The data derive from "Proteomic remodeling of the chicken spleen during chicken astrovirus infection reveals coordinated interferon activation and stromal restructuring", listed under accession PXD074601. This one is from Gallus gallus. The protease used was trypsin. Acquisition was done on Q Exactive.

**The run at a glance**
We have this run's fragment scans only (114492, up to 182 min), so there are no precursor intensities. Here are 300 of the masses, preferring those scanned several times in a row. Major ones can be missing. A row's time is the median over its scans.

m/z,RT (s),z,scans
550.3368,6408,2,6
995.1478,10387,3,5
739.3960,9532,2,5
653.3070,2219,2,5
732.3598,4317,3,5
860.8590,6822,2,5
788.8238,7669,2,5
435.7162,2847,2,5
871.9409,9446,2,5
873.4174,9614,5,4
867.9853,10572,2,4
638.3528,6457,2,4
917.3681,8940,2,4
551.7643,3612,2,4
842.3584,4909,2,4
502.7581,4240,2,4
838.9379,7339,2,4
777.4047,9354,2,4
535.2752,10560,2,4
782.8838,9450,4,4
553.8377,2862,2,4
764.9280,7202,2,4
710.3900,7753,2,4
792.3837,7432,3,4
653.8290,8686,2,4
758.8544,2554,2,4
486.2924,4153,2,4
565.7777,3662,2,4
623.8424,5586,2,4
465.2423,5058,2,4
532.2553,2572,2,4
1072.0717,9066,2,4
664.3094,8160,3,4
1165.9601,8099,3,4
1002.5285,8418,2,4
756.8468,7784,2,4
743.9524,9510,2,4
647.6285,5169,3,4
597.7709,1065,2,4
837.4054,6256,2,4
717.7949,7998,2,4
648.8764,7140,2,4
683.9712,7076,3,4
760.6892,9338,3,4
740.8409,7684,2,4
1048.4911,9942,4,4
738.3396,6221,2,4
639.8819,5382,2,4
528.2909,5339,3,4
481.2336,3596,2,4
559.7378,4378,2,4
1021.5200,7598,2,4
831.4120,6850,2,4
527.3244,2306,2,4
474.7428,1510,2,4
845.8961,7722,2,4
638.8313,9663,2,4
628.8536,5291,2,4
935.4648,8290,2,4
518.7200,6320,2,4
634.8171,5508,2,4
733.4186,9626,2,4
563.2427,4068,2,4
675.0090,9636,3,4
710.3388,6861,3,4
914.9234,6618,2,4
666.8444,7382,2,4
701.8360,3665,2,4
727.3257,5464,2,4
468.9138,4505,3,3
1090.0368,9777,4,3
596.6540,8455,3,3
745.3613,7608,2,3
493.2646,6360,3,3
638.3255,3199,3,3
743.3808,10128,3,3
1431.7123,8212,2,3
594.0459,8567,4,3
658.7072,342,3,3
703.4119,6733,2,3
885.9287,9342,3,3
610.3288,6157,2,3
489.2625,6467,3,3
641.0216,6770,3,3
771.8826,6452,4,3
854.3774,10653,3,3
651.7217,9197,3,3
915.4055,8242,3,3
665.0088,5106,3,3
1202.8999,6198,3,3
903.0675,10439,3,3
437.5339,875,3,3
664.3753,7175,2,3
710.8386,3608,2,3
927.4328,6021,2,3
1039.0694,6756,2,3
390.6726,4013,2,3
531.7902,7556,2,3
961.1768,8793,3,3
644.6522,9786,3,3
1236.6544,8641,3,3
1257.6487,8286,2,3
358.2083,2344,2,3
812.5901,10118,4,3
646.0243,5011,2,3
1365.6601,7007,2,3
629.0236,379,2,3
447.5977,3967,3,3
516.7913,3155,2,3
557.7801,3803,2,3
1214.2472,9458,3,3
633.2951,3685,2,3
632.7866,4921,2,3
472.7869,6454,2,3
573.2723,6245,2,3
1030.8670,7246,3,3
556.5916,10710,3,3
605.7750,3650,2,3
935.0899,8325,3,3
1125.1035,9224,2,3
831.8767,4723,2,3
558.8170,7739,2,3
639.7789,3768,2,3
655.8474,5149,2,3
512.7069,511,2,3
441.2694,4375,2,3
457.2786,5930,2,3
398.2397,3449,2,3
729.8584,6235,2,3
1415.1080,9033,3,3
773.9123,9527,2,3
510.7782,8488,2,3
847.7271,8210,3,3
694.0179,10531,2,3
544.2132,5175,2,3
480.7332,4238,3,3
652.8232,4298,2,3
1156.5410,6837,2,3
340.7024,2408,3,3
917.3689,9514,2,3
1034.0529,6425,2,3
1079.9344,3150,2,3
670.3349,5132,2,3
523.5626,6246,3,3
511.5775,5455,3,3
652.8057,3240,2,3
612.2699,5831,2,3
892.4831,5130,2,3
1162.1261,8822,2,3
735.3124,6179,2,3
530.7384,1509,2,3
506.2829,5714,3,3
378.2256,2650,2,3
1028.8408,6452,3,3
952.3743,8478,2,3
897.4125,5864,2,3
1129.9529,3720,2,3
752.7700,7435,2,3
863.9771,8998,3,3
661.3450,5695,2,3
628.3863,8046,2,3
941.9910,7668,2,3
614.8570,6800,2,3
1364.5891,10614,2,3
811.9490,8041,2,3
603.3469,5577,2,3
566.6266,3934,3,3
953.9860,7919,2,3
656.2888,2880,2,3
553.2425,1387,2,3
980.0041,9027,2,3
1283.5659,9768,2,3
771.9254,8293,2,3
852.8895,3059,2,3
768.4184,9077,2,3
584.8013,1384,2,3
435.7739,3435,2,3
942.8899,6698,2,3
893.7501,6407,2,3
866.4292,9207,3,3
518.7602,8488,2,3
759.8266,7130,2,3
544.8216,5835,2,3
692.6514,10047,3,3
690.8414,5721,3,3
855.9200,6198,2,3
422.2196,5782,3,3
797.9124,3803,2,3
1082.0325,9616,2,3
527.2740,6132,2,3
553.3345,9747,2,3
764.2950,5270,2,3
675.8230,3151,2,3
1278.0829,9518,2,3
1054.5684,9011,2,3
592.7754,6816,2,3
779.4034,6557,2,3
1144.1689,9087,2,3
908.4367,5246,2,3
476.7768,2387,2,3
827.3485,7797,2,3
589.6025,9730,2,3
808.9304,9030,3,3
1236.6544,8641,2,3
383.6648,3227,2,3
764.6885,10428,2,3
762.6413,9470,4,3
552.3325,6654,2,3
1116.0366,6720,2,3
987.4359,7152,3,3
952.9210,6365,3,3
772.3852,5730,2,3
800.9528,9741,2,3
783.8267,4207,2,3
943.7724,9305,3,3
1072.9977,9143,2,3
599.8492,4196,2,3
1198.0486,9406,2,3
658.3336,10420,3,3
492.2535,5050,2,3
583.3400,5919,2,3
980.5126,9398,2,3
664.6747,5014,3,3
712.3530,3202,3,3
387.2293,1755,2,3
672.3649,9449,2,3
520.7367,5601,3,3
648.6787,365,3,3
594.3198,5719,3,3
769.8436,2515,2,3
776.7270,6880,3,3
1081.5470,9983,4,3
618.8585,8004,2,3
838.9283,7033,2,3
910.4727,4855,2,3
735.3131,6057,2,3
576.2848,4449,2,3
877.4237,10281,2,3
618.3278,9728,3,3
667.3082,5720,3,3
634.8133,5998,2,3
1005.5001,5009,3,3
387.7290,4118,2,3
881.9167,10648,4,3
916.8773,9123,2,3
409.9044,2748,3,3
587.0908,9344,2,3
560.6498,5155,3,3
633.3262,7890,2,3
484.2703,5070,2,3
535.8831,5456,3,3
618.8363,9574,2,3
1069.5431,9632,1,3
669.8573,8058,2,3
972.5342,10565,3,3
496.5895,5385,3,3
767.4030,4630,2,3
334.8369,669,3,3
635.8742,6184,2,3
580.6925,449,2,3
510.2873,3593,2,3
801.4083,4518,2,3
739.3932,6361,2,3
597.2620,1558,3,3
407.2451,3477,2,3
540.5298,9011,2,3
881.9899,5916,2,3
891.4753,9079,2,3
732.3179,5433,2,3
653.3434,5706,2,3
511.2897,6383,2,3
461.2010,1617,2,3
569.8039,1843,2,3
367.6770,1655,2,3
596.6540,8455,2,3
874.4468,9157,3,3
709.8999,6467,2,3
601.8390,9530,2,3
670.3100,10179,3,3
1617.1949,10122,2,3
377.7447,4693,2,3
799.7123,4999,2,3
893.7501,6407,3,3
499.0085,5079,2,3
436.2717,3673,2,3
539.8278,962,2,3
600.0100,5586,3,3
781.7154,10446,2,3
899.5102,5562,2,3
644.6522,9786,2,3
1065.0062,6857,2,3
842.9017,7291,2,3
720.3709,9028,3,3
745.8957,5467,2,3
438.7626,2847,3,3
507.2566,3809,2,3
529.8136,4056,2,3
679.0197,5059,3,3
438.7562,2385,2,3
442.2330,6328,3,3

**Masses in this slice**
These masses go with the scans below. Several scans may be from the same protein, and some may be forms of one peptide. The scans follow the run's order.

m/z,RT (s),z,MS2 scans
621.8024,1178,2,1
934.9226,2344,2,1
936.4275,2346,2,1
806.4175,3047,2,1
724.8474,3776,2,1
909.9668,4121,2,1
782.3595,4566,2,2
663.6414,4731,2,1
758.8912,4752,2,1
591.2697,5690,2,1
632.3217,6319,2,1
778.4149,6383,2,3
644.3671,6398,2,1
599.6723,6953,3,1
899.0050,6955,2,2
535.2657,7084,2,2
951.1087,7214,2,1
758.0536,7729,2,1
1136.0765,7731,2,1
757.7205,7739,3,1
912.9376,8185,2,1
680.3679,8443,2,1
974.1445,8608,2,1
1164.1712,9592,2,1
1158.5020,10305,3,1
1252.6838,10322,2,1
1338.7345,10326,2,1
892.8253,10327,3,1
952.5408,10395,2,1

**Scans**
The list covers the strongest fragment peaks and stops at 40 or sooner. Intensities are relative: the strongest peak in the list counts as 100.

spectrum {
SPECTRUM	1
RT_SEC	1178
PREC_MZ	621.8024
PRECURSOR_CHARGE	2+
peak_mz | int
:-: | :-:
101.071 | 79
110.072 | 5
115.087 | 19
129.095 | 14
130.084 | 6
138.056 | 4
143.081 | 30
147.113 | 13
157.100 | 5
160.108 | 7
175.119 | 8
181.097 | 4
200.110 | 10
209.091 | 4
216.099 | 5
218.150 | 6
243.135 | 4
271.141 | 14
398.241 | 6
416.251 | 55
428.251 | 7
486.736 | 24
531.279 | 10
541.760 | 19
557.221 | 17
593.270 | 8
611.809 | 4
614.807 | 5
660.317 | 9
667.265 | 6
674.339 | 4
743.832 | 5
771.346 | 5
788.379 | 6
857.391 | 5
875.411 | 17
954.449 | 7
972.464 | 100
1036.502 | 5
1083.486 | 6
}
Assignments: y1 = 147.11, y2 = 218.15, y4 = 416.25, y5 = 531.28, y6 = 660.32, y7 = 788.38, y8 = 875.41, y9 = 972.46, y9(2+) = 486.74, b2 = 143.08, b3 = 271.14, y1-17 = 130.08, y4-18 = 398.24, y7-17 = 771.35, y9-18 = 954.45, y10-17 = 1083.49, y10-18(2+) = 541.76, a2 = 115.09, SQ internal = 216.10, PSQED internal = 557.22, immonium Q = 101.07
Proposed peptides:
* AAQPSQEDPTAK [0.99]

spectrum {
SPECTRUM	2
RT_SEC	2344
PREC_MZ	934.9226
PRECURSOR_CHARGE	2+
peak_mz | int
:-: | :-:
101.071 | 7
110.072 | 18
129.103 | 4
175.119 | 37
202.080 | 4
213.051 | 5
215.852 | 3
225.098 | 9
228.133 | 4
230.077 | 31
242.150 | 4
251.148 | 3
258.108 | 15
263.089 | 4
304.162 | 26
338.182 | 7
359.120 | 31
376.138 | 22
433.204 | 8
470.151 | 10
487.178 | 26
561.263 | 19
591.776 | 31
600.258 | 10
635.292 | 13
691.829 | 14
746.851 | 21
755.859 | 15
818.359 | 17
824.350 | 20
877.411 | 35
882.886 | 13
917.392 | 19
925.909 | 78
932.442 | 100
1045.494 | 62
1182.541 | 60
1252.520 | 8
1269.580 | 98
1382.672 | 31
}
Assignments: y1 = 175.12, y2 = 304.16, y3 = 433.20, y4 = 561.26, y6 = 818.36, y8 = 1045.49, y9 = 1182.54, y9(2+) = 591.78, y10 = 1269.58, y10(2+) = 635.29, y11 = 1382.67, y11(2+) = 691.83, y12(2+) = 755.86, y14(2+) = 877.41, b2 = 230.08, b3 = 359.12, b4 = 487.18, b5 = 600.26, b7 = 824.35, y12-18(2+) = 746.85, b2-17 = 213.05, b4-17 = 470.15, a2 = 202.08, parent-18(2+) = 925.91, SH internal = 225.10, LN internal = 228.13, QL internal = 242.15, HL internal = 251.15, EQ internal = 258.11, LSH internal = 338.18, immonium Q = 101.07, immonium H = 110.07
Proposed peptides:
* DNEQLSHLNQEQEER [0.99]

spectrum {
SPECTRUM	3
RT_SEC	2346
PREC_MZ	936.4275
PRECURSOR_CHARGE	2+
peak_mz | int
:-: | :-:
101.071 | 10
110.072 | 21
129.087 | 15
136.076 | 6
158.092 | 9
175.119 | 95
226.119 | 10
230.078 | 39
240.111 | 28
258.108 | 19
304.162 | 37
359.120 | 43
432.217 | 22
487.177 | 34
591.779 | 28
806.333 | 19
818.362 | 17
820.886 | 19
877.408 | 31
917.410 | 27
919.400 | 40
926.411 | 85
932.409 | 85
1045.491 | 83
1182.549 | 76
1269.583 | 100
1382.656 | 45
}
Assignments: y1 = 175.12, y2 = 304.16, y6 = 818.36, y7 = 932.41, y8 = 1045.49, y9 = 1182.55, y9(2+) = 591.78, y10 = 1269.58, y11 = 1382.66, y14(2+) = 877.41, b2 = 230.08, b3 = 359.12, b4 = 487.18, y1-17 = 158.09, parent-17(2+) = 926.41, EQ internal = 258.11, immonium Q = 101.07, immonium H = 110.07
Proposed peptides:
* DNEQLSHLNQEQEER as its M+3 isotope [0.99]

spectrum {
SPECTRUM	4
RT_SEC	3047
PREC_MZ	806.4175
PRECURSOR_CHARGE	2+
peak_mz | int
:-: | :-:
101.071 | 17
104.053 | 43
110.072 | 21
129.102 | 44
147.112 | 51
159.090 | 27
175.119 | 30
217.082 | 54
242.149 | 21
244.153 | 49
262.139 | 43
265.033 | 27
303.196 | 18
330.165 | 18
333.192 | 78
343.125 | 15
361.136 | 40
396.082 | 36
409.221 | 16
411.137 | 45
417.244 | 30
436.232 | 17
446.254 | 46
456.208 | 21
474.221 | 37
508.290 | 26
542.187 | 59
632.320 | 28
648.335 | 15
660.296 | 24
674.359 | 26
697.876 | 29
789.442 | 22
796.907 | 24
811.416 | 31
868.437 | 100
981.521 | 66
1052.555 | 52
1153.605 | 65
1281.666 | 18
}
Assignments: y1 = 175.12, y6 = 674.36, y7 = 811.42, y8 = 868.44, y9 = 981.52, y10 = 1052.56, y11 = 1153.61, y12 = 1281.67, y13(2+) = 697.88, b2 = 217.08, b3 = 330.17, parent-18(2+) = 796.91, ALG internal = 242.15, LGHT internal = 409.22, immonium Q = 101.07, immonium H = 110.07
Proposed peptides:
* SELQTALGHTQQAAR as its M+1 isotope [0.99]

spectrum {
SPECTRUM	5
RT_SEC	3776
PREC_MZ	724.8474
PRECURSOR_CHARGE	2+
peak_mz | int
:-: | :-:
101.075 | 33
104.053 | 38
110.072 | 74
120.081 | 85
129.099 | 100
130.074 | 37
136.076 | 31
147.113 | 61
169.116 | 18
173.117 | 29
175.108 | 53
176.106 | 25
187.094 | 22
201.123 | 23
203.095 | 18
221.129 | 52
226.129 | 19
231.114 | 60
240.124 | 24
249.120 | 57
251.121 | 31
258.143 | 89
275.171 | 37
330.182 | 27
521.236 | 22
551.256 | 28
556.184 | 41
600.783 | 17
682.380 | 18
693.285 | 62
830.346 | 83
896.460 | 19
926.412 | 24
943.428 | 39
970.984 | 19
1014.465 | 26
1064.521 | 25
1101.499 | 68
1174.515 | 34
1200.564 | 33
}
Assignments: y1 = 147.11, y2 = 275.17, y4 = 521.24, y6 = 693.29, y7 = 830.35, y8 = 943.43, y9 = 1014.47, y10 = 1101.50, y10(2+) = 551.26, y11 = 1200.56, y11(2+) = 600.78, b2 = 249.12, b11 = 1174.52, y2-17 = 258.14, y8-17 = 926.41, b2-18 = 231.11, b3-18 = 330.18, a2 = 221.13, TV internal = 201.12, immonium M = 104.05, immonium H = 110.07, immonium F = 120.08
Proposed peptides:
* FTVSALHGDMDQK [0.99]

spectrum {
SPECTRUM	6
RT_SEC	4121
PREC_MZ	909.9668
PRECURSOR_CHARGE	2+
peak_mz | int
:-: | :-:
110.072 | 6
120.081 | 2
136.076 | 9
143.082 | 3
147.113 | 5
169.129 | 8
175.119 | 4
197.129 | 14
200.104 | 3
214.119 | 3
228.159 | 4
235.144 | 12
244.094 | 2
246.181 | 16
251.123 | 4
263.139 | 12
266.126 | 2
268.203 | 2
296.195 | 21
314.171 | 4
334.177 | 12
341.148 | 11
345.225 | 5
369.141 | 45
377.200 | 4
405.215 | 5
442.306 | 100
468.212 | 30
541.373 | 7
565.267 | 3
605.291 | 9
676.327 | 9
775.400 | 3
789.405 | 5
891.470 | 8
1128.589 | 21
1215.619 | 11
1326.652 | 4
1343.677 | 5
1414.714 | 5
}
Assignments: y1 = 147.11, y5 = 605.29, y6 = 676.33, y7 = 789.41, y10 = 1128.59, y11 = 1215.62, y12 = 1343.68, y13 = 1414.71, b2 = 263.14, b3 = 334.18, b4 = 405.22, y12-17 = 1326.65, a2 = 235.14, AAA internal = 214.12, immonium Y = 136.08
Proposed peptides:
* YVAAAQSPELLASQNEK [0.99]

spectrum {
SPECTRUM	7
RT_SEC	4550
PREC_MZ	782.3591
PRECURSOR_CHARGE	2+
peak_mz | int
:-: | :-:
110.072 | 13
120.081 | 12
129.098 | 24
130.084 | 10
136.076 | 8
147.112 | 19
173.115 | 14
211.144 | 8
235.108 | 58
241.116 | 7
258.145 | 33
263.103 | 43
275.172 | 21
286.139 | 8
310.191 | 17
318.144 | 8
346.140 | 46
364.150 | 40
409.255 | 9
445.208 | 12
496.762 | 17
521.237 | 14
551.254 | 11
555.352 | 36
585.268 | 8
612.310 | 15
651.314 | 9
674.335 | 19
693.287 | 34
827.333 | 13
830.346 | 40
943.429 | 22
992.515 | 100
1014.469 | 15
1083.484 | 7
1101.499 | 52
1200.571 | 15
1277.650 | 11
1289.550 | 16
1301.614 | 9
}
Relative to scan 5, this peptide measures about 115.02 Da heavier. Shared peaks include that scan's y4, y6, y7, y8, y9, y10, y10(2+) and y11. Moved by the same mass: that scan's b2 to 364.15 (b3 here), b11 to 1289.55 (b12 here).
Assignments: y1 = 147.11, y2 = 275.17, y4 = 521.24, y6 = 693.29, y7 = 830.35, y8 = 943.43, y9 = 1014.47, y10 = 1101.50, y10(2+) = 551.25, y11 = 1200.57, y12 = 1301.61, y12(2+) = 651.31, b2 = 263.10, b3 = 364.15, b12 = 1289.55, y1-17 = 130.08, y2-17 = 258.15, y10-18 = 1083.48, b3-18 = 346.14, b4-18 = 445.21, a2 = 235.11, immonium H = 110.07, immonium F = 120.08
Proposed peptides:
* DFTVSALHGDMDQK [0.99]

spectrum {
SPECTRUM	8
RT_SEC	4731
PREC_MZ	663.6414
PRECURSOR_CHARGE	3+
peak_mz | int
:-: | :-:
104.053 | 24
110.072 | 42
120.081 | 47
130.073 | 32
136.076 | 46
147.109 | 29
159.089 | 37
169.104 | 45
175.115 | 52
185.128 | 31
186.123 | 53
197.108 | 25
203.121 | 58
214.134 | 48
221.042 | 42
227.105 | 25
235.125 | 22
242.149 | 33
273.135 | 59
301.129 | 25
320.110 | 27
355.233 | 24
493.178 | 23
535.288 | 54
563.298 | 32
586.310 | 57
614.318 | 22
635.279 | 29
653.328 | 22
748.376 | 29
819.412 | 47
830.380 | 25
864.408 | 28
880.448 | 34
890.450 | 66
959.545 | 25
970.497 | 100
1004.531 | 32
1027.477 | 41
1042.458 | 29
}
Assignments: y4 = 586.31, y6 = 830.38, y8 = 1042.46, b10-17 = 1027.48, a2 = 186.12, immonium H = 110.07, immonium W = 159.09
Proposed peptides:
* NVVPHDIGDPDDEPWQR [0.60]
* something unlisted [0.40]

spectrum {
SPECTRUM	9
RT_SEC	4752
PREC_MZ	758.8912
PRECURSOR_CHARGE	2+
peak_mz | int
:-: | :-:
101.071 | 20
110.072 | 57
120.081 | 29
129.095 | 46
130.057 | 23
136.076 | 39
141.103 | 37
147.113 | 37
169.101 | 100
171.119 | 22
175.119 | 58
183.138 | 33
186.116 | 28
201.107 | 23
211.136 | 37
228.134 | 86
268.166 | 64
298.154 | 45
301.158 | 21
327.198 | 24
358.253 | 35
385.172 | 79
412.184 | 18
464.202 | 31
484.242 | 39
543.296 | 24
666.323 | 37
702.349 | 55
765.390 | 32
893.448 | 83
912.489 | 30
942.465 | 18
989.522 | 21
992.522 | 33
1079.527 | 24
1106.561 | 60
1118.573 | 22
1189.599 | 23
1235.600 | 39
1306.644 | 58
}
Assignments: y1 = 175.12, y5 = 666.32, y6 = 765.39, y7 = 893.45, y8 = 992.52, y9 = 1106.56, y10 = 1235.60, y11 = 1306.64, y12(2+) = 702.35, PAEN internal = 412.18, immonium Q = 101.07, immonium F = 120.08
Proposed peptides:
* LPAENVQVNFTER [0.99]

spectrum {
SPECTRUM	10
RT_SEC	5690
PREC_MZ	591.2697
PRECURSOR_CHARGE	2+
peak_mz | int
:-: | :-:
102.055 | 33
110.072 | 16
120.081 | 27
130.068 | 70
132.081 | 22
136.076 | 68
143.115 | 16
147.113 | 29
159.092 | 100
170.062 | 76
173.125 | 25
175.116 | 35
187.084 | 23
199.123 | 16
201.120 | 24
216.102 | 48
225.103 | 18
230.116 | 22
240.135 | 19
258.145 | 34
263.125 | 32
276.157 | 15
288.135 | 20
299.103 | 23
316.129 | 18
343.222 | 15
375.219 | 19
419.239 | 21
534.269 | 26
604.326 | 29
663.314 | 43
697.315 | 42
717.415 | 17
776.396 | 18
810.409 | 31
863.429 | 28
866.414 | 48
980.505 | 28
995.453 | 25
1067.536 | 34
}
Assignments: y1 = 147.11, y2 = 276.16, y3 = 375.22, y5 = 604.33, y6 = 717.42, y7 = 866.41, y8 = 995.45, b2 = 316.13, y2-18 = 258.15, a2 = 288.14, immonium E = 102.06, immonium W = 159.09
Proposed peptides:
* WEC(+45.99)LTQVEK [0.99]
Probable co-eluting peptide: EGESLEDLMR/2 at m/z 589.77, with y4 = 534.27, y5 = 663.31, y6 = 776.40, y7 = 863.43

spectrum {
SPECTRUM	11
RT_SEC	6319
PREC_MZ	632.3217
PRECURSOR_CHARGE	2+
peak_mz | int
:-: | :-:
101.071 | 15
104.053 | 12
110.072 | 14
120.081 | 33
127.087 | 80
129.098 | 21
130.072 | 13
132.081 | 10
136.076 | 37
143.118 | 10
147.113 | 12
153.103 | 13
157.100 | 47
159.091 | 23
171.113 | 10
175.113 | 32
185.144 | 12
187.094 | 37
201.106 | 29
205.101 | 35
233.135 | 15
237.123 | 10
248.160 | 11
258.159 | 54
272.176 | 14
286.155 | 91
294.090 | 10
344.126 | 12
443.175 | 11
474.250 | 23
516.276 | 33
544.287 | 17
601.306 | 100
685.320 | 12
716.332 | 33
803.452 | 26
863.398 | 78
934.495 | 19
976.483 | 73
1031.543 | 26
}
Assignments: y1 = 147.11, y2 = 248.16, y7 = 803.45, y8 = 934.50, y9 = 1031.54, y9(2+) = 516.28, b4-18 = 443.18, a2 = 205.10, immonium M = 104.05
Proposed peptides:
* TMPMDVLEVTK [0.85]
* something unlisted [0.15]

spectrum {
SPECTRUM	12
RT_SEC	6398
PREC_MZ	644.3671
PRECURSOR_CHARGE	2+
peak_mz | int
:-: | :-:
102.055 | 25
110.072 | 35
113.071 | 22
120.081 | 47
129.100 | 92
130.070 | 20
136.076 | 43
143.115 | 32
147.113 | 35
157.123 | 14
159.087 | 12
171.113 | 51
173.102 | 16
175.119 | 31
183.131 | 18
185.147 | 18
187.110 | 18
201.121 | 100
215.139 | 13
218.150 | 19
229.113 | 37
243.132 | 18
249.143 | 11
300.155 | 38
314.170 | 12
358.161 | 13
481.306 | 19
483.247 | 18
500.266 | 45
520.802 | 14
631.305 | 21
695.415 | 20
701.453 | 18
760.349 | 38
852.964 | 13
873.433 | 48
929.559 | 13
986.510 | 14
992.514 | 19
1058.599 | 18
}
Assignments: y1 = 147.11, y2 = 218.15, y6 = 701.45, y8 = 929.56, y9 = 1058.60, b3 = 358.16, y9-18(2+) = 520.80, a2 = 201.12, immonium E = 102.06
Proposed peptides:
* DLEEVKELLAK as its M+1 isotope [0.75]
* something unlisted [0.25]

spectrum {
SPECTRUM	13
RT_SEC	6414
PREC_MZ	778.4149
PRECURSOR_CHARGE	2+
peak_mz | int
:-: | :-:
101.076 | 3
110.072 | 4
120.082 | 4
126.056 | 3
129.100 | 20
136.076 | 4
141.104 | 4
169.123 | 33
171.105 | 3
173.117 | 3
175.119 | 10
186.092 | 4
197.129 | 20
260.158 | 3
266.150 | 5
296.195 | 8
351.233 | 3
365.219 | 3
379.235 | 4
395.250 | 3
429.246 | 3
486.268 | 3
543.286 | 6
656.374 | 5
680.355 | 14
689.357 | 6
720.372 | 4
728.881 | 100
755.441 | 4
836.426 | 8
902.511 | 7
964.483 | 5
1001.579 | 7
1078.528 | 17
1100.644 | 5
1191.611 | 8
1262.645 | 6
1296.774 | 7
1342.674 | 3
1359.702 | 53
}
Assignments: y1 = 175.12, y6 = 689.36, y7 = 836.43, y8 = 964.48, y9 = 1078.53, y10 = 1191.61, y11 = 1262.65, y12 = 1359.70, y12(2+) = 680.36, y13(2+) = 728.88, b2 = 197.13, b4 = 365.22, y12-17 = 1342.67, y13-17(2+) = 720.37, PPA internal = 266.15, PPAI internal = 379.24, immonium F = 120.08
Proposed peptides:
* VPPAINQFSQALDR [0.99]

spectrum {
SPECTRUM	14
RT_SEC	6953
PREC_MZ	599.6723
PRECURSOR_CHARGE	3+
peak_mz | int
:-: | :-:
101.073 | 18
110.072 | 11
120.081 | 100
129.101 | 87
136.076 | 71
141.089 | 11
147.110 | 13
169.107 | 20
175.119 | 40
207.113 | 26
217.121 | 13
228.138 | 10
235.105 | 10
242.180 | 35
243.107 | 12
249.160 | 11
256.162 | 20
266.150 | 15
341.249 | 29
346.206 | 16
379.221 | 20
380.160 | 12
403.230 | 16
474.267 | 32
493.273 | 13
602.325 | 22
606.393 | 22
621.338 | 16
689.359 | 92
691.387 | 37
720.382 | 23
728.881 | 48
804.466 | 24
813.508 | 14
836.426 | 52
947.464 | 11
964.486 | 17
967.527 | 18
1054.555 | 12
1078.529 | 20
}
Relative to scan 13, this peptide measures about 241.18 Da heavier. The peaks in common include scan 13's y1, y6, y7, y8, y9 and y13(2+). Shifted by that mass: that scan's b4 to 606.39 (b6 here).
Assignments: y1 = 175.12, y3 = 403.23, y4 = 474.27, y5 = 602.33, y6 = 689.36, y7 = 836.43, y8 = 964.49, y9 = 1078.53, y13(2+) = 728.88, b6 = 606.39, y8-17 = 947.46, NQ internal = 243.11, PPA internal = 266.15, PPAINQ internal = 621.34, immonium F = 120.08
Proposed peptides:
* LKVPPAINQFSQALDR [0.99]

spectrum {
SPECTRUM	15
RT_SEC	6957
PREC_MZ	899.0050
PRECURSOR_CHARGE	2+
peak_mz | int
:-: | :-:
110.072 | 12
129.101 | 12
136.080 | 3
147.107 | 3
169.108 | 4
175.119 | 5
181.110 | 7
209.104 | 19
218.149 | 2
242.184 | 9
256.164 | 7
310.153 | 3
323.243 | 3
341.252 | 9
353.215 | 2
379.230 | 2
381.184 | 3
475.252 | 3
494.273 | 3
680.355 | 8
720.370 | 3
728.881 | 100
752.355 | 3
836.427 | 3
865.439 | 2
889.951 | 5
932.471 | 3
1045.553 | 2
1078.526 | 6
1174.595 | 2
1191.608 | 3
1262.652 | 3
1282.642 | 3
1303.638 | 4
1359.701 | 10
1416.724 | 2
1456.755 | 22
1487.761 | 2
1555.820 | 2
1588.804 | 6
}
The same neutral mass as scan 14, at another charge and at about the same time. Shared peaks include that scan's y1, y7, y9 and y13(2+).
Assignments: y1 = 175.12, y7 = 836.43, y9 = 1078.53, y10 = 1191.61, y11 = 1262.65, y12 = 1359.70, y12(2+) = 680.36, y13 = 1456.76, y13(2+) = 728.88, y14 = 1555.82, b2 = 242.18, b3 = 341.25, y10-17 = 1174.60, y13-17(2+) = 720.37, b3-18 = 323.24
Proposed peptides:
* LKVPPAINQFSQALDR [0.99]

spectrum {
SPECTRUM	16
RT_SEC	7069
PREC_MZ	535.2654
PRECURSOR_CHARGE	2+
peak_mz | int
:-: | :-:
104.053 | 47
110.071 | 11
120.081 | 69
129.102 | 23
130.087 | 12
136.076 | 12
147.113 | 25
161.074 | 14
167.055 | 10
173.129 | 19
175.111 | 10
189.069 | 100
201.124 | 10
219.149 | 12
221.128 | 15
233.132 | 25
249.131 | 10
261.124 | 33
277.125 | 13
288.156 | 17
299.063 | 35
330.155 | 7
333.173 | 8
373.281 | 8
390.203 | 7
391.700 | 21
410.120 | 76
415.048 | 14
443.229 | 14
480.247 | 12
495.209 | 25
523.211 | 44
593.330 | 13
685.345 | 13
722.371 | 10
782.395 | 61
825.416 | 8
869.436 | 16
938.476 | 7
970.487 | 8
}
Assignments: y1 = 147.11, y3 = 373.28, y5 = 685.35, y6 = 782.40, y6(2+) = 391.70, y8 = 938.48, b2 = 189.07, y1-18 = 129.10, y1-17 = 130.09, a2 = 161.07, PYC(+45.99) internal = 410.12, immonium M = 104.05, immonium Y = 136.08
Proposed peptides:
* MGVPYC(+45.99)IIK [0.99]
Probable co-eluting peptide: VTFELFADK/2 at m/z 535.28, with b2 = 201.12, y4 = 480.25, y5 = 593.33, y6 = 722.37, y7 = 869.44, y8 = 970.49

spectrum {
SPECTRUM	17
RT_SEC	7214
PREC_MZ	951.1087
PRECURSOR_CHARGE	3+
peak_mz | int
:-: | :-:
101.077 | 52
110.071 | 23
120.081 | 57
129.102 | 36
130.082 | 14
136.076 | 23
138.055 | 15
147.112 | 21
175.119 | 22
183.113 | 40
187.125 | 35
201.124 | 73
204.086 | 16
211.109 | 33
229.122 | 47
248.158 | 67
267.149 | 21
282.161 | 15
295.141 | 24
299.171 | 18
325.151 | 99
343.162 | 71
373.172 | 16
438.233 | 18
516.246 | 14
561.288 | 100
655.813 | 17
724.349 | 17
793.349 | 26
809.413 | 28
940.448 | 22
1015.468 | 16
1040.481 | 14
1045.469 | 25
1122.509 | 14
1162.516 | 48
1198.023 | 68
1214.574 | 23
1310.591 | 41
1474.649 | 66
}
Assignments: y1 = 147.11, y2 = 248.16, y5 = 561.29, y6 = 724.35, y9 = 1045.47, y11 = 1310.59, y11(2+) = 655.81, y17(2+) = 940.45, y19(2+) = 1040.48, y21(2+) = 1162.52, y22(2+) = 1198.02, b2 = 229.12, b3 = 343.16, y1-18 = 129.10, b2-18 = 211.11, b3-18 = 325.15, b4-18 = 438.23, a2 = 201.12, NLA internal = 299.17, immonium H = 110.07, immonium F = 120.08, immonium Y = 136.08
Proposed peptides:
* EVNLADEAEQDAAALHQSSFYPTDTK as its M+1 isotope [0.90]

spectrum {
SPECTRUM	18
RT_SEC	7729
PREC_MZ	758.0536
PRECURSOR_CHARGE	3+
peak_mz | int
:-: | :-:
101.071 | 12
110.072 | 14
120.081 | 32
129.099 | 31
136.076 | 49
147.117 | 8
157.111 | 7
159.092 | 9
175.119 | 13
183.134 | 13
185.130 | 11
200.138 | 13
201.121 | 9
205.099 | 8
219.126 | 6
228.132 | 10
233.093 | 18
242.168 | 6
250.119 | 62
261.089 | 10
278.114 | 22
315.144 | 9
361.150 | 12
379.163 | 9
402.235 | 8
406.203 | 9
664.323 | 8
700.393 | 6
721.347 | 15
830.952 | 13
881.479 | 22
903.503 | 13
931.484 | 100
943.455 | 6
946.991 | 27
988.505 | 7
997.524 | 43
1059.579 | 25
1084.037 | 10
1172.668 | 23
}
Assignments: y1 = 175.12, y4 = 406.20, y7 = 721.35, y9 = 931.48, y10 = 1059.58, y11 = 1172.67, y13(2+) = 700.39, y15(2+) = 830.95, y16(2+) = 881.48, y17(2+) = 946.99, y18(2+) = 997.52, b2 = 278.11, b3 = 379.16, y18-18(2+) = 988.51, b2-17 = 261.09, b3-18 = 361.15, a2 = 250.12, immonium F = 120.08, immonium Y = 136.08
Proposed peptides:
* NYTMTFNNLLKPISVEGSSR as its M+1 isotope [0.99]

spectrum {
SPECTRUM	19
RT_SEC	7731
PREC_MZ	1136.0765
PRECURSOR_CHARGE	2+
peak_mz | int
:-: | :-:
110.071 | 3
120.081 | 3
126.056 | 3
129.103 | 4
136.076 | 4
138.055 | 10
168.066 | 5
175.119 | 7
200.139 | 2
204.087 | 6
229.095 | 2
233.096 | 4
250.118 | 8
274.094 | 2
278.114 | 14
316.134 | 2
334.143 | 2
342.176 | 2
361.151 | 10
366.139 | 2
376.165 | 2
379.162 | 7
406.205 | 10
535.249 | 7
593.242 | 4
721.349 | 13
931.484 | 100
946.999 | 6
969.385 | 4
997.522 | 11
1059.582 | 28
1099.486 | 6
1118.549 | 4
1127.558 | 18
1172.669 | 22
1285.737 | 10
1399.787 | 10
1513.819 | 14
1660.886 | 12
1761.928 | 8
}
Assignments: y1 = 175.12, y4 = 406.21, y5 = 535.25, y7 = 721.35, y9 = 931.48, y10 = 1059.58, y11 = 1172.67, y12 = 1285.74, y13 = 1399.79, y14 = 1513.82, y15 = 1660.89, y16 = 1761.93, y17(2+) = 947.00, y18(2+) = 997.52, b2 = 278.11, b3 = 379.16, b9 = 1099.49, b3-18 = 361.15, b5-18 = 593.24, b8-17 = 969.39, a2 = 250.12, parent-17(2+) = 1127.56, NN internal = 229.10, TM internal = 233.10, TMT-18 internal = 316.13, TMT internal = 334.14, NNL internal = 342.18, immonium F = 120.08, immonium Y = 136.08
Proposed peptides:
* NYTMTFNNLLKPISVEGSSR [0.99]

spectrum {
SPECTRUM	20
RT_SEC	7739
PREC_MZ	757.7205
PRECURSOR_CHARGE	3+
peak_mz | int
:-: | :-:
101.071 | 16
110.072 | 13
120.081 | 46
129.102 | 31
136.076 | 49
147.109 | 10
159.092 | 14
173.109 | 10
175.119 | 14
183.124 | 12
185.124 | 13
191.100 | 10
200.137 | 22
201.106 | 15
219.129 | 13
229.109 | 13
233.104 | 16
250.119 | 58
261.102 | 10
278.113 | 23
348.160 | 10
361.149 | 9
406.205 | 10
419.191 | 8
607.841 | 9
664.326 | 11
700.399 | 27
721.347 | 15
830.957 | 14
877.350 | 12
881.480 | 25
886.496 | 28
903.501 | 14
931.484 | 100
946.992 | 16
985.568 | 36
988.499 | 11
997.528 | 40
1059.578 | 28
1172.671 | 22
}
The same neutral mass as scan 19, at another charge and at about the same time. Recurring here: that scan's y1, y4, y7, y9, y10, y11, y17(2+) and y18(2+).
Assignments: y1 = 175.12, y4 = 406.21, y7 = 721.35, y9 = 931.48, y10 = 1059.58, y11 = 1172.67, y13(2+) = 700.40, y15(2+) = 830.96, y16(2+) = 881.48, y17(2+) = 946.99, y18(2+) = 997.53, b2 = 278.11, b3-18 = 361.15, a2 = 250.12, immonium F = 120.08, immonium Y = 136.08
Proposed peptides:
* NYTMTFNNLLKPISVEGSSR [0.99]

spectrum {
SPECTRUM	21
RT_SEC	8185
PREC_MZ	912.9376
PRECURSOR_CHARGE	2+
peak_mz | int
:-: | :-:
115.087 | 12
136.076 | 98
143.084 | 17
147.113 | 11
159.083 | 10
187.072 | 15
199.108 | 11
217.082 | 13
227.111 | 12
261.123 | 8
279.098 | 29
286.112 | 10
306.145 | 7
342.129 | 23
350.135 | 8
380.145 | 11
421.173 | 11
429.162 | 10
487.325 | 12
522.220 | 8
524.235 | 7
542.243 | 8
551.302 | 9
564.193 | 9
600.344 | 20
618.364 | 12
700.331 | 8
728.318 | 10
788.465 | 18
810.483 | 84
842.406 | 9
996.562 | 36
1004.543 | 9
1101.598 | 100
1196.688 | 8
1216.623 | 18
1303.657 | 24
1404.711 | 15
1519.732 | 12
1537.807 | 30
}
Assignments: y1 = 147.11, y4 = 487.33, y5 = 618.36, y7 = 788.47, y9 = 1004.54, y10 = 1101.60, y10(2+) = 551.30, y11 = 1216.62, y12 = 1303.66, y13 = 1404.71, y14 = 1519.73, b3 = 306.15, b4 = 421.17, b5 = 522.22, a2 = 115.09, EG internal = 187.07, DT internal = 217.08, YD internal = 279.10, AYD internal = 350.14, YDT internal = 380.15, DPSE internal = 429.16, immonium Y = 136.08
Proposed peptides:
* AAYDTSDPSEGLMNLLK [0.99]

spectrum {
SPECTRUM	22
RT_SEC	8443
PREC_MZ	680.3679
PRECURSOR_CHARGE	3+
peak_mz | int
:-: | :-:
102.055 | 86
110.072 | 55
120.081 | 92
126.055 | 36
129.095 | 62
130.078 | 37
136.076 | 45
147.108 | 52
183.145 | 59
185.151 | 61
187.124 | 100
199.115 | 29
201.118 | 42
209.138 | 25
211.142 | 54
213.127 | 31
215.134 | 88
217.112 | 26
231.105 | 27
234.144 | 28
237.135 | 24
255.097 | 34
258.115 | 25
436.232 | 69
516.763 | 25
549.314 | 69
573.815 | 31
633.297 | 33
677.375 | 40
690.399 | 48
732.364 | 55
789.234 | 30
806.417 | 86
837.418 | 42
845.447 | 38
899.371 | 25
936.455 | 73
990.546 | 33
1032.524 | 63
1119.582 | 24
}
Assignments: y2 = 234.14, y6 = 690.40, y9 = 990.55, y10 = 1119.58, b2 = 237.14, b4 = 436.23, b5 = 549.31, b6 = 677.38, b7 = 806.42, b15-18(2+) = 837.42, a2 = 209.14, immonium E = 102.06, immonium H = 110.07
Proposed peptides:
* HVAQIQELESNVTELLSK as its M+1 isotope [0.99]

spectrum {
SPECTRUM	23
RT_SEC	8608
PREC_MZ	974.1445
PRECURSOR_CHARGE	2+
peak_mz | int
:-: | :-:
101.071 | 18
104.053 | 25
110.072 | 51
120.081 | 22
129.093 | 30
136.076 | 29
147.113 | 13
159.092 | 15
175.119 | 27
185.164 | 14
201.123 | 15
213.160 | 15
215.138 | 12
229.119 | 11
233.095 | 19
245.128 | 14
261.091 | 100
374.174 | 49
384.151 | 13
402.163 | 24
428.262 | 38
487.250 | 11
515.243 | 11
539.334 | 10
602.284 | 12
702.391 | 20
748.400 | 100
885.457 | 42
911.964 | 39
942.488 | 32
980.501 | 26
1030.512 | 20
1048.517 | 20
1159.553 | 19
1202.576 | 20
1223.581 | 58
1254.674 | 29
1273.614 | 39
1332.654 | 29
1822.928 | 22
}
Assignments: no assignments
Proposed peptides: no reliable match

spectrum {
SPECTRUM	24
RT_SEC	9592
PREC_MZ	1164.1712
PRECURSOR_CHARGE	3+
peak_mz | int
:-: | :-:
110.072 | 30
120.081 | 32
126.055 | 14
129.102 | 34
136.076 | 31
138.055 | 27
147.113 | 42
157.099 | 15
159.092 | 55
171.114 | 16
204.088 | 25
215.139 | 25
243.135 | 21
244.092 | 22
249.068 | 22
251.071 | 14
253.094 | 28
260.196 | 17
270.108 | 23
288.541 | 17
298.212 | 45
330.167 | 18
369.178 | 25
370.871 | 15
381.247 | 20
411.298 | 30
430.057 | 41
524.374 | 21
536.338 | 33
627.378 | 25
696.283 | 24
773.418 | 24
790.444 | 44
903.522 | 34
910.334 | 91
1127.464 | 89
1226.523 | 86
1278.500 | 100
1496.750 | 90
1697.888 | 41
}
Assignments: y1 = 147.11, y2 = 260.20, y9 = 1127.46, y10 = 1226.52, b2 = 253.09, b9 = 910.33, b13 = 1278.50, y1-18 = 129.10, IE-28 internal = 215.14, IE internal = 243.14, NE internal = 244.09, PDG internal = 270.11, IES internal = 330.17, PDGV internal = 369.18, immonium H = 110.07, immonium F = 120.08, immonium W = 159.09
Proposed peptides:
* DHGGPEGMEPDGVIESNWNEIVDNFDDM(+15.99)NLK as its M+1 isotope [0.55]
* something unlisted [0.45]

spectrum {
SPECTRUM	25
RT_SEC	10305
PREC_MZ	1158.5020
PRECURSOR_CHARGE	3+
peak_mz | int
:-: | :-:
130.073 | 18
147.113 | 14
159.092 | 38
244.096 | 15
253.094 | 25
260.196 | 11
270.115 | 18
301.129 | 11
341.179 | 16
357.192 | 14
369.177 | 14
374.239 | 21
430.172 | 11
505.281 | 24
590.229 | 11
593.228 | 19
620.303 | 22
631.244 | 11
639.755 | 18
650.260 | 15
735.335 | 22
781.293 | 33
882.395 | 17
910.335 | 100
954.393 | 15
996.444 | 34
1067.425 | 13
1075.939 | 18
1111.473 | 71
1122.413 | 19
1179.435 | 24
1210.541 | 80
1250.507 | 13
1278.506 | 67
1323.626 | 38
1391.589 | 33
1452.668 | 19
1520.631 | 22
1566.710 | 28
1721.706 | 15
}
Assignments: y1 = 147.11, y2 = 260.20, y3 = 374.24, y4 = 505.28, y5 = 620.30, y6 = 735.34, y7 = 882.40, y8 = 996.44, y9 = 1111.47, y10 = 1210.54, y11 = 1323.63, y12 = 1452.67, y13 = 1566.71, b2 = 253.09, b6 = 593.23, b8 = 781.29, b9 = 910.34, b11 = 1122.41, b12 = 1179.44, b13 = 1278.51, b13(2+) = 639.76, b14 = 1391.59, b15 = 1520.63, b17 = 1721.71, b18(2+) = 954.39, b20(2+) = 1075.94, b20-17(2+) = 1067.43, a13 = 1250.51, NW internal = 301.13, PDGV internal = 369.18, WNE internal = 430.17, immonium W = 159.09
Proposed peptides:
* DHGGPEGMEPDGVIESNWNEIVDNFDDMNLK [0.99]

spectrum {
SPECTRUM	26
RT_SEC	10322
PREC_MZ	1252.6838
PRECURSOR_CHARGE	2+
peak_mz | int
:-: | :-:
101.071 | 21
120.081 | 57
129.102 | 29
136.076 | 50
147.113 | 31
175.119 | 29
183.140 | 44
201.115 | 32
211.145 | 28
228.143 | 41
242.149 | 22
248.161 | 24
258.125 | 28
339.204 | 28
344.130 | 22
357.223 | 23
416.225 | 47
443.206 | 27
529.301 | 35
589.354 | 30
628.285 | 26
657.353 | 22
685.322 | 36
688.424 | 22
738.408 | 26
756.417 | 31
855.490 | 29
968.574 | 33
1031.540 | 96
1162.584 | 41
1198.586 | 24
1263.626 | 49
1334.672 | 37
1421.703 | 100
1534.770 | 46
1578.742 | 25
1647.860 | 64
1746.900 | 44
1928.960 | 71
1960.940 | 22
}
Assignments: y1 = 147.11, y2 = 248.16, y5 = 589.35, y6 = 688.42, y9 = 1031.54, y10 = 1162.58, y11 = 1263.63, y12 = 1334.67, y13 = 1421.70, y14 = 1534.77, y15 = 1647.86, b5 = 529.30, b6 = 657.35, b7 = 756.42, b8 = 855.49, b9 = 968.57, y1-18 = 129.10, b7-18 = 738.41, IQ internal = 242.15, PMDVLE internal = 685.32, immonium Q = 101.07
Proposed peptides:
* LSTNIQVVLLSATMPMDVLEVTK as its M+2 isotope [0.99]

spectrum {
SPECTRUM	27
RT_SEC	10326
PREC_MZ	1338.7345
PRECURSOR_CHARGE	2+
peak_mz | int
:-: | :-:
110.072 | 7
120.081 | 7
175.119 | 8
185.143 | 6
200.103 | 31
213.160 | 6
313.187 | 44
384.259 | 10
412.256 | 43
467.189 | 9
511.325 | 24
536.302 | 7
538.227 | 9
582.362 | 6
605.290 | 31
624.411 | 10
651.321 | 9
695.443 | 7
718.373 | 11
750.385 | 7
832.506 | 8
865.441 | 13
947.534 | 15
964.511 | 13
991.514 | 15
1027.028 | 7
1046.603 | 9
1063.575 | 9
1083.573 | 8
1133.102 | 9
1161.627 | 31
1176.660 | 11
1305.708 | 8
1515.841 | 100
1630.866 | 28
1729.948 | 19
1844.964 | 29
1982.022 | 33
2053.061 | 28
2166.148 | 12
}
Assignments: y1 = 175.12, y5 = 605.29, y6 = 718.37, y7 = 865.44, y8 = 964.51, y9 = 1063.58, y10 = 1176.66, y11 = 1305.71, y13 = 1515.84, y14 = 1630.87, y15 = 1729.95, y16 = 1844.96, y17 = 1982.02, y17(2+) = 991.51, y18 = 2053.06, y18(2+) = 1027.03, y19 = 2166.15, y19(2+) = 1083.57, y20(2+) = 1133.10, b2 = 200.10, b3 = 313.19, b4 = 412.26, b5 = 511.33, b6 = 624.41, b7 = 695.44, b8 = 832.51, b9 = 947.53, b10 = 1046.60, b11 = 1161.63, a4 = 384.26, LV internal = 213.16, HDVD internal = 467.19, immonium H = 110.07, immonium F = 120.08
Proposed peptides:
* AQLVVIAHDVDPIELVVFLPALC(+45.99)R [0.99]

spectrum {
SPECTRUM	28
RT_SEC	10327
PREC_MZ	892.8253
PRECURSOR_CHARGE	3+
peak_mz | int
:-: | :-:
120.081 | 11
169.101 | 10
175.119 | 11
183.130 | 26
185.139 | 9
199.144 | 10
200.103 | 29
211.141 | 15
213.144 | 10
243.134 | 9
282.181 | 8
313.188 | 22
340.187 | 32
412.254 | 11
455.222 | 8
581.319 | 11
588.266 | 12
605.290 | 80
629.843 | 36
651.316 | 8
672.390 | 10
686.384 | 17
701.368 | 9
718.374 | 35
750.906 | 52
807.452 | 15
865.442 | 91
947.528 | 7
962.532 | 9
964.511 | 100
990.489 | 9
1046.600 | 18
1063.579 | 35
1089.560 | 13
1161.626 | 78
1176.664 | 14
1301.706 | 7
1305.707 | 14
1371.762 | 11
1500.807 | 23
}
The same neutral mass as scan 27, in a different charge state and at about the same time. The peaks in common include that scan's y1, y5, y6, y7, y8, y9, y10 and y11.
Assignments: y1 = 175.12, y5 = 605.29, y6 = 718.37, y7 = 865.44, y8 = 964.51, y9 = 1063.58, y10 = 1176.66, y11 = 1305.71, b2 = 200.10, b3 = 313.19, b4 = 412.25, b9 = 947.53, b10 = 1046.60, b11 = 1161.63, b11(2+) = 581.32, b12(2+) = 629.84, b13 = 1371.76, b13(2+) = 686.38, b14 = 1500.81, b14(2+) = 750.91, b15(2+) = 807.45, y5-17 = 588.27, VV internal = 199.14, IE internal = 243.13, LPA internal = 282.18, PIE internal = 340.19, immonium F = 120.08
Proposed peptides:
* AQLVVIAHDVDPIELVVFLPALC(+45.99)R [0.99]

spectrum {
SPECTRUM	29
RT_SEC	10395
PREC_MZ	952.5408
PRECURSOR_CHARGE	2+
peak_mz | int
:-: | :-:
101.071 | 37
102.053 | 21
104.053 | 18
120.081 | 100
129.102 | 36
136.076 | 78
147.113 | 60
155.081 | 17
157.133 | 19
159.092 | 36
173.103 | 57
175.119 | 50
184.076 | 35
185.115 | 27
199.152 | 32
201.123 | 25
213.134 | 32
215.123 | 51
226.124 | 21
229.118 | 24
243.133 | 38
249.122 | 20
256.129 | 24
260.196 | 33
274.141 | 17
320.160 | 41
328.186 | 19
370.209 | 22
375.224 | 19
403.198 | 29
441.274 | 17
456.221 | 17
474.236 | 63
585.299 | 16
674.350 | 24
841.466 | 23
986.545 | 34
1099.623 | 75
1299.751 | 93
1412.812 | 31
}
Assignments: y1 = 147.11, y2 = 260.20, y3 = 375.22, y8 = 986.55, y9 = 1099.62, y11 = 1299.75, y12 = 1412.81, b3 = 274.14, y1-18 = 129.10, y7-17 = 841.47, b2-18 = 155.08, b3-18 = 256.13, b4-18 = 403.20, b5-18 = 474.24, b7-18 = 674.35, IS internal = 201.12, ID internal = 229.12, LE internal = 243.13, TF internal = 249.12, ATF internal = 320.16, LQQ internal = 370.21, immonium Q = 101.07, immonium F = 120.08
Proposed peptides:
* TATFAISILQQLEIDLK [0.65]
* TATFAISLLQQLEIDLK [0.35]
The sequence fits with Ile and with Leu.

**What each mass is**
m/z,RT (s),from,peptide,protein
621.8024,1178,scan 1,AAQPSQEDPTAK,GOLGA2
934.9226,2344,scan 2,DNEQLSHLNQEQEER,GOLGA2
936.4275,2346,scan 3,DNEQLSHLNQEQEER as its M+3 isotope,GOLGA2
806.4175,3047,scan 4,SELQTALGHTQQAAR as its M+1 isotope,GOLGA2
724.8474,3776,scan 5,FTVSALHGDMDQK,EIF4A2
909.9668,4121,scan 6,YVAAAQSPELLASQNEK,GOLGA2
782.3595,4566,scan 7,DFTVSALHGDMDQK,EIF4A2
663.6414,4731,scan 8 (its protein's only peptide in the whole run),NVVPHDIGDPDDEPWQR (uncertain),"GBA2, if the peptide is right (rests on one peptide)"
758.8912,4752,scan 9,LPAENVQVNFTER,CACYBP
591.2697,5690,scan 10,WEC(+45.99)LTQVEK,CACYBP
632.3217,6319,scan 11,TMPMDVLEVTK,EIF4A2
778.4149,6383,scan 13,VPPAINQFSQALDR,RPL7A
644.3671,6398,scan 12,DLEEVKELLAK as its M+1 isotope (uncertain),"CACYBP, if the peptide is right"
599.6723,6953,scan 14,LKVPPAINQFSQALDR,RPL7A
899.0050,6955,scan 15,LKVPPAINQFSQALDR,RPL7A
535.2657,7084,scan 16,MGVPYC(+45.99)IIK,RPL7A
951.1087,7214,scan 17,EVNLADEAEQDAAALHQSSFYPTDTK as its M+1 isotope,GOLGA2
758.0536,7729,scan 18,NYTMTFNNLLKPISVEGSSR as its M+1 isotope,CACYBP
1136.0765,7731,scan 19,NYTMTFNNLLKPISVEGSSR,CACYBP
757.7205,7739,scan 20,NYTMTFNNLLKPISVEGSSR,CACYBP
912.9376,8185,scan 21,AAYDTSDPSEGLMNLLK,CACYBP
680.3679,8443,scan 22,HVAQIQELESNVTELLSK as its M+1 isotope,GOLGA2
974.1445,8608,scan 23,unlabelled,-
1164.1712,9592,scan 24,DHGGPEGMEPDGVIESNWNEIVDNFDDM(+15.99)NLK as its M+1 isotope (uncertain),"EIF4A2, if the peptide is right"
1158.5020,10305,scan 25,DHGGPEGMEPDGVIESNWNEIVDNFDDMNLK,EIF4A2
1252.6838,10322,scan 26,LSTNIQVVLLSATMPMDVLEVTK as its M+2 isotope,EIF4A2
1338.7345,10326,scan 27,AQLVVIAHDVDPIELVVFLPALC(+45.99)R,RPL7A
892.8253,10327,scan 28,AQLVVIAHDVDPIELVVFLPALC(+45.99)R,RPL7A
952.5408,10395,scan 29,TATFAISILQQLEIDLK (I or L uncertain),EIF4A2

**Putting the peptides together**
- Scans 1, 2, 3, 4, 6, 17 and 22: 6 peptides of Golgin A2 (GOLGA2, A0A8V1AJE2). These scans cover residues 260-274, 457-474, 521-535, 935-951 and 971-1008 of its 1050 residues.
- Scans 5, 7, 11, 25, 26 and 29: 6 peptides of Eukaryotic initiation factor 4A-II (EIF4A2, Q8JFP1). These scans cover residues 11-41, 84-100, 204-226 and 297-310 of its 407 residues. Scan 24 may belong here too.
- Scans 9, 10, 18, 19, 20 and 21: 4 peptides of Calcyclin-binding protein (CACYBP, A0A8V0YGN9). These scans cover residues 138-150, 163-182, 201-209 and 217-233 of its 267 residues. Scan 12 may belong here too.
- Scans 13, 14, 15, 16, 27 and 28: 4 peptides of Large ribosomal subunit protein eL8 (RPL7A, P32429). These scans cover residues 74-89, 152-175 and 177-185 of its 266 residues.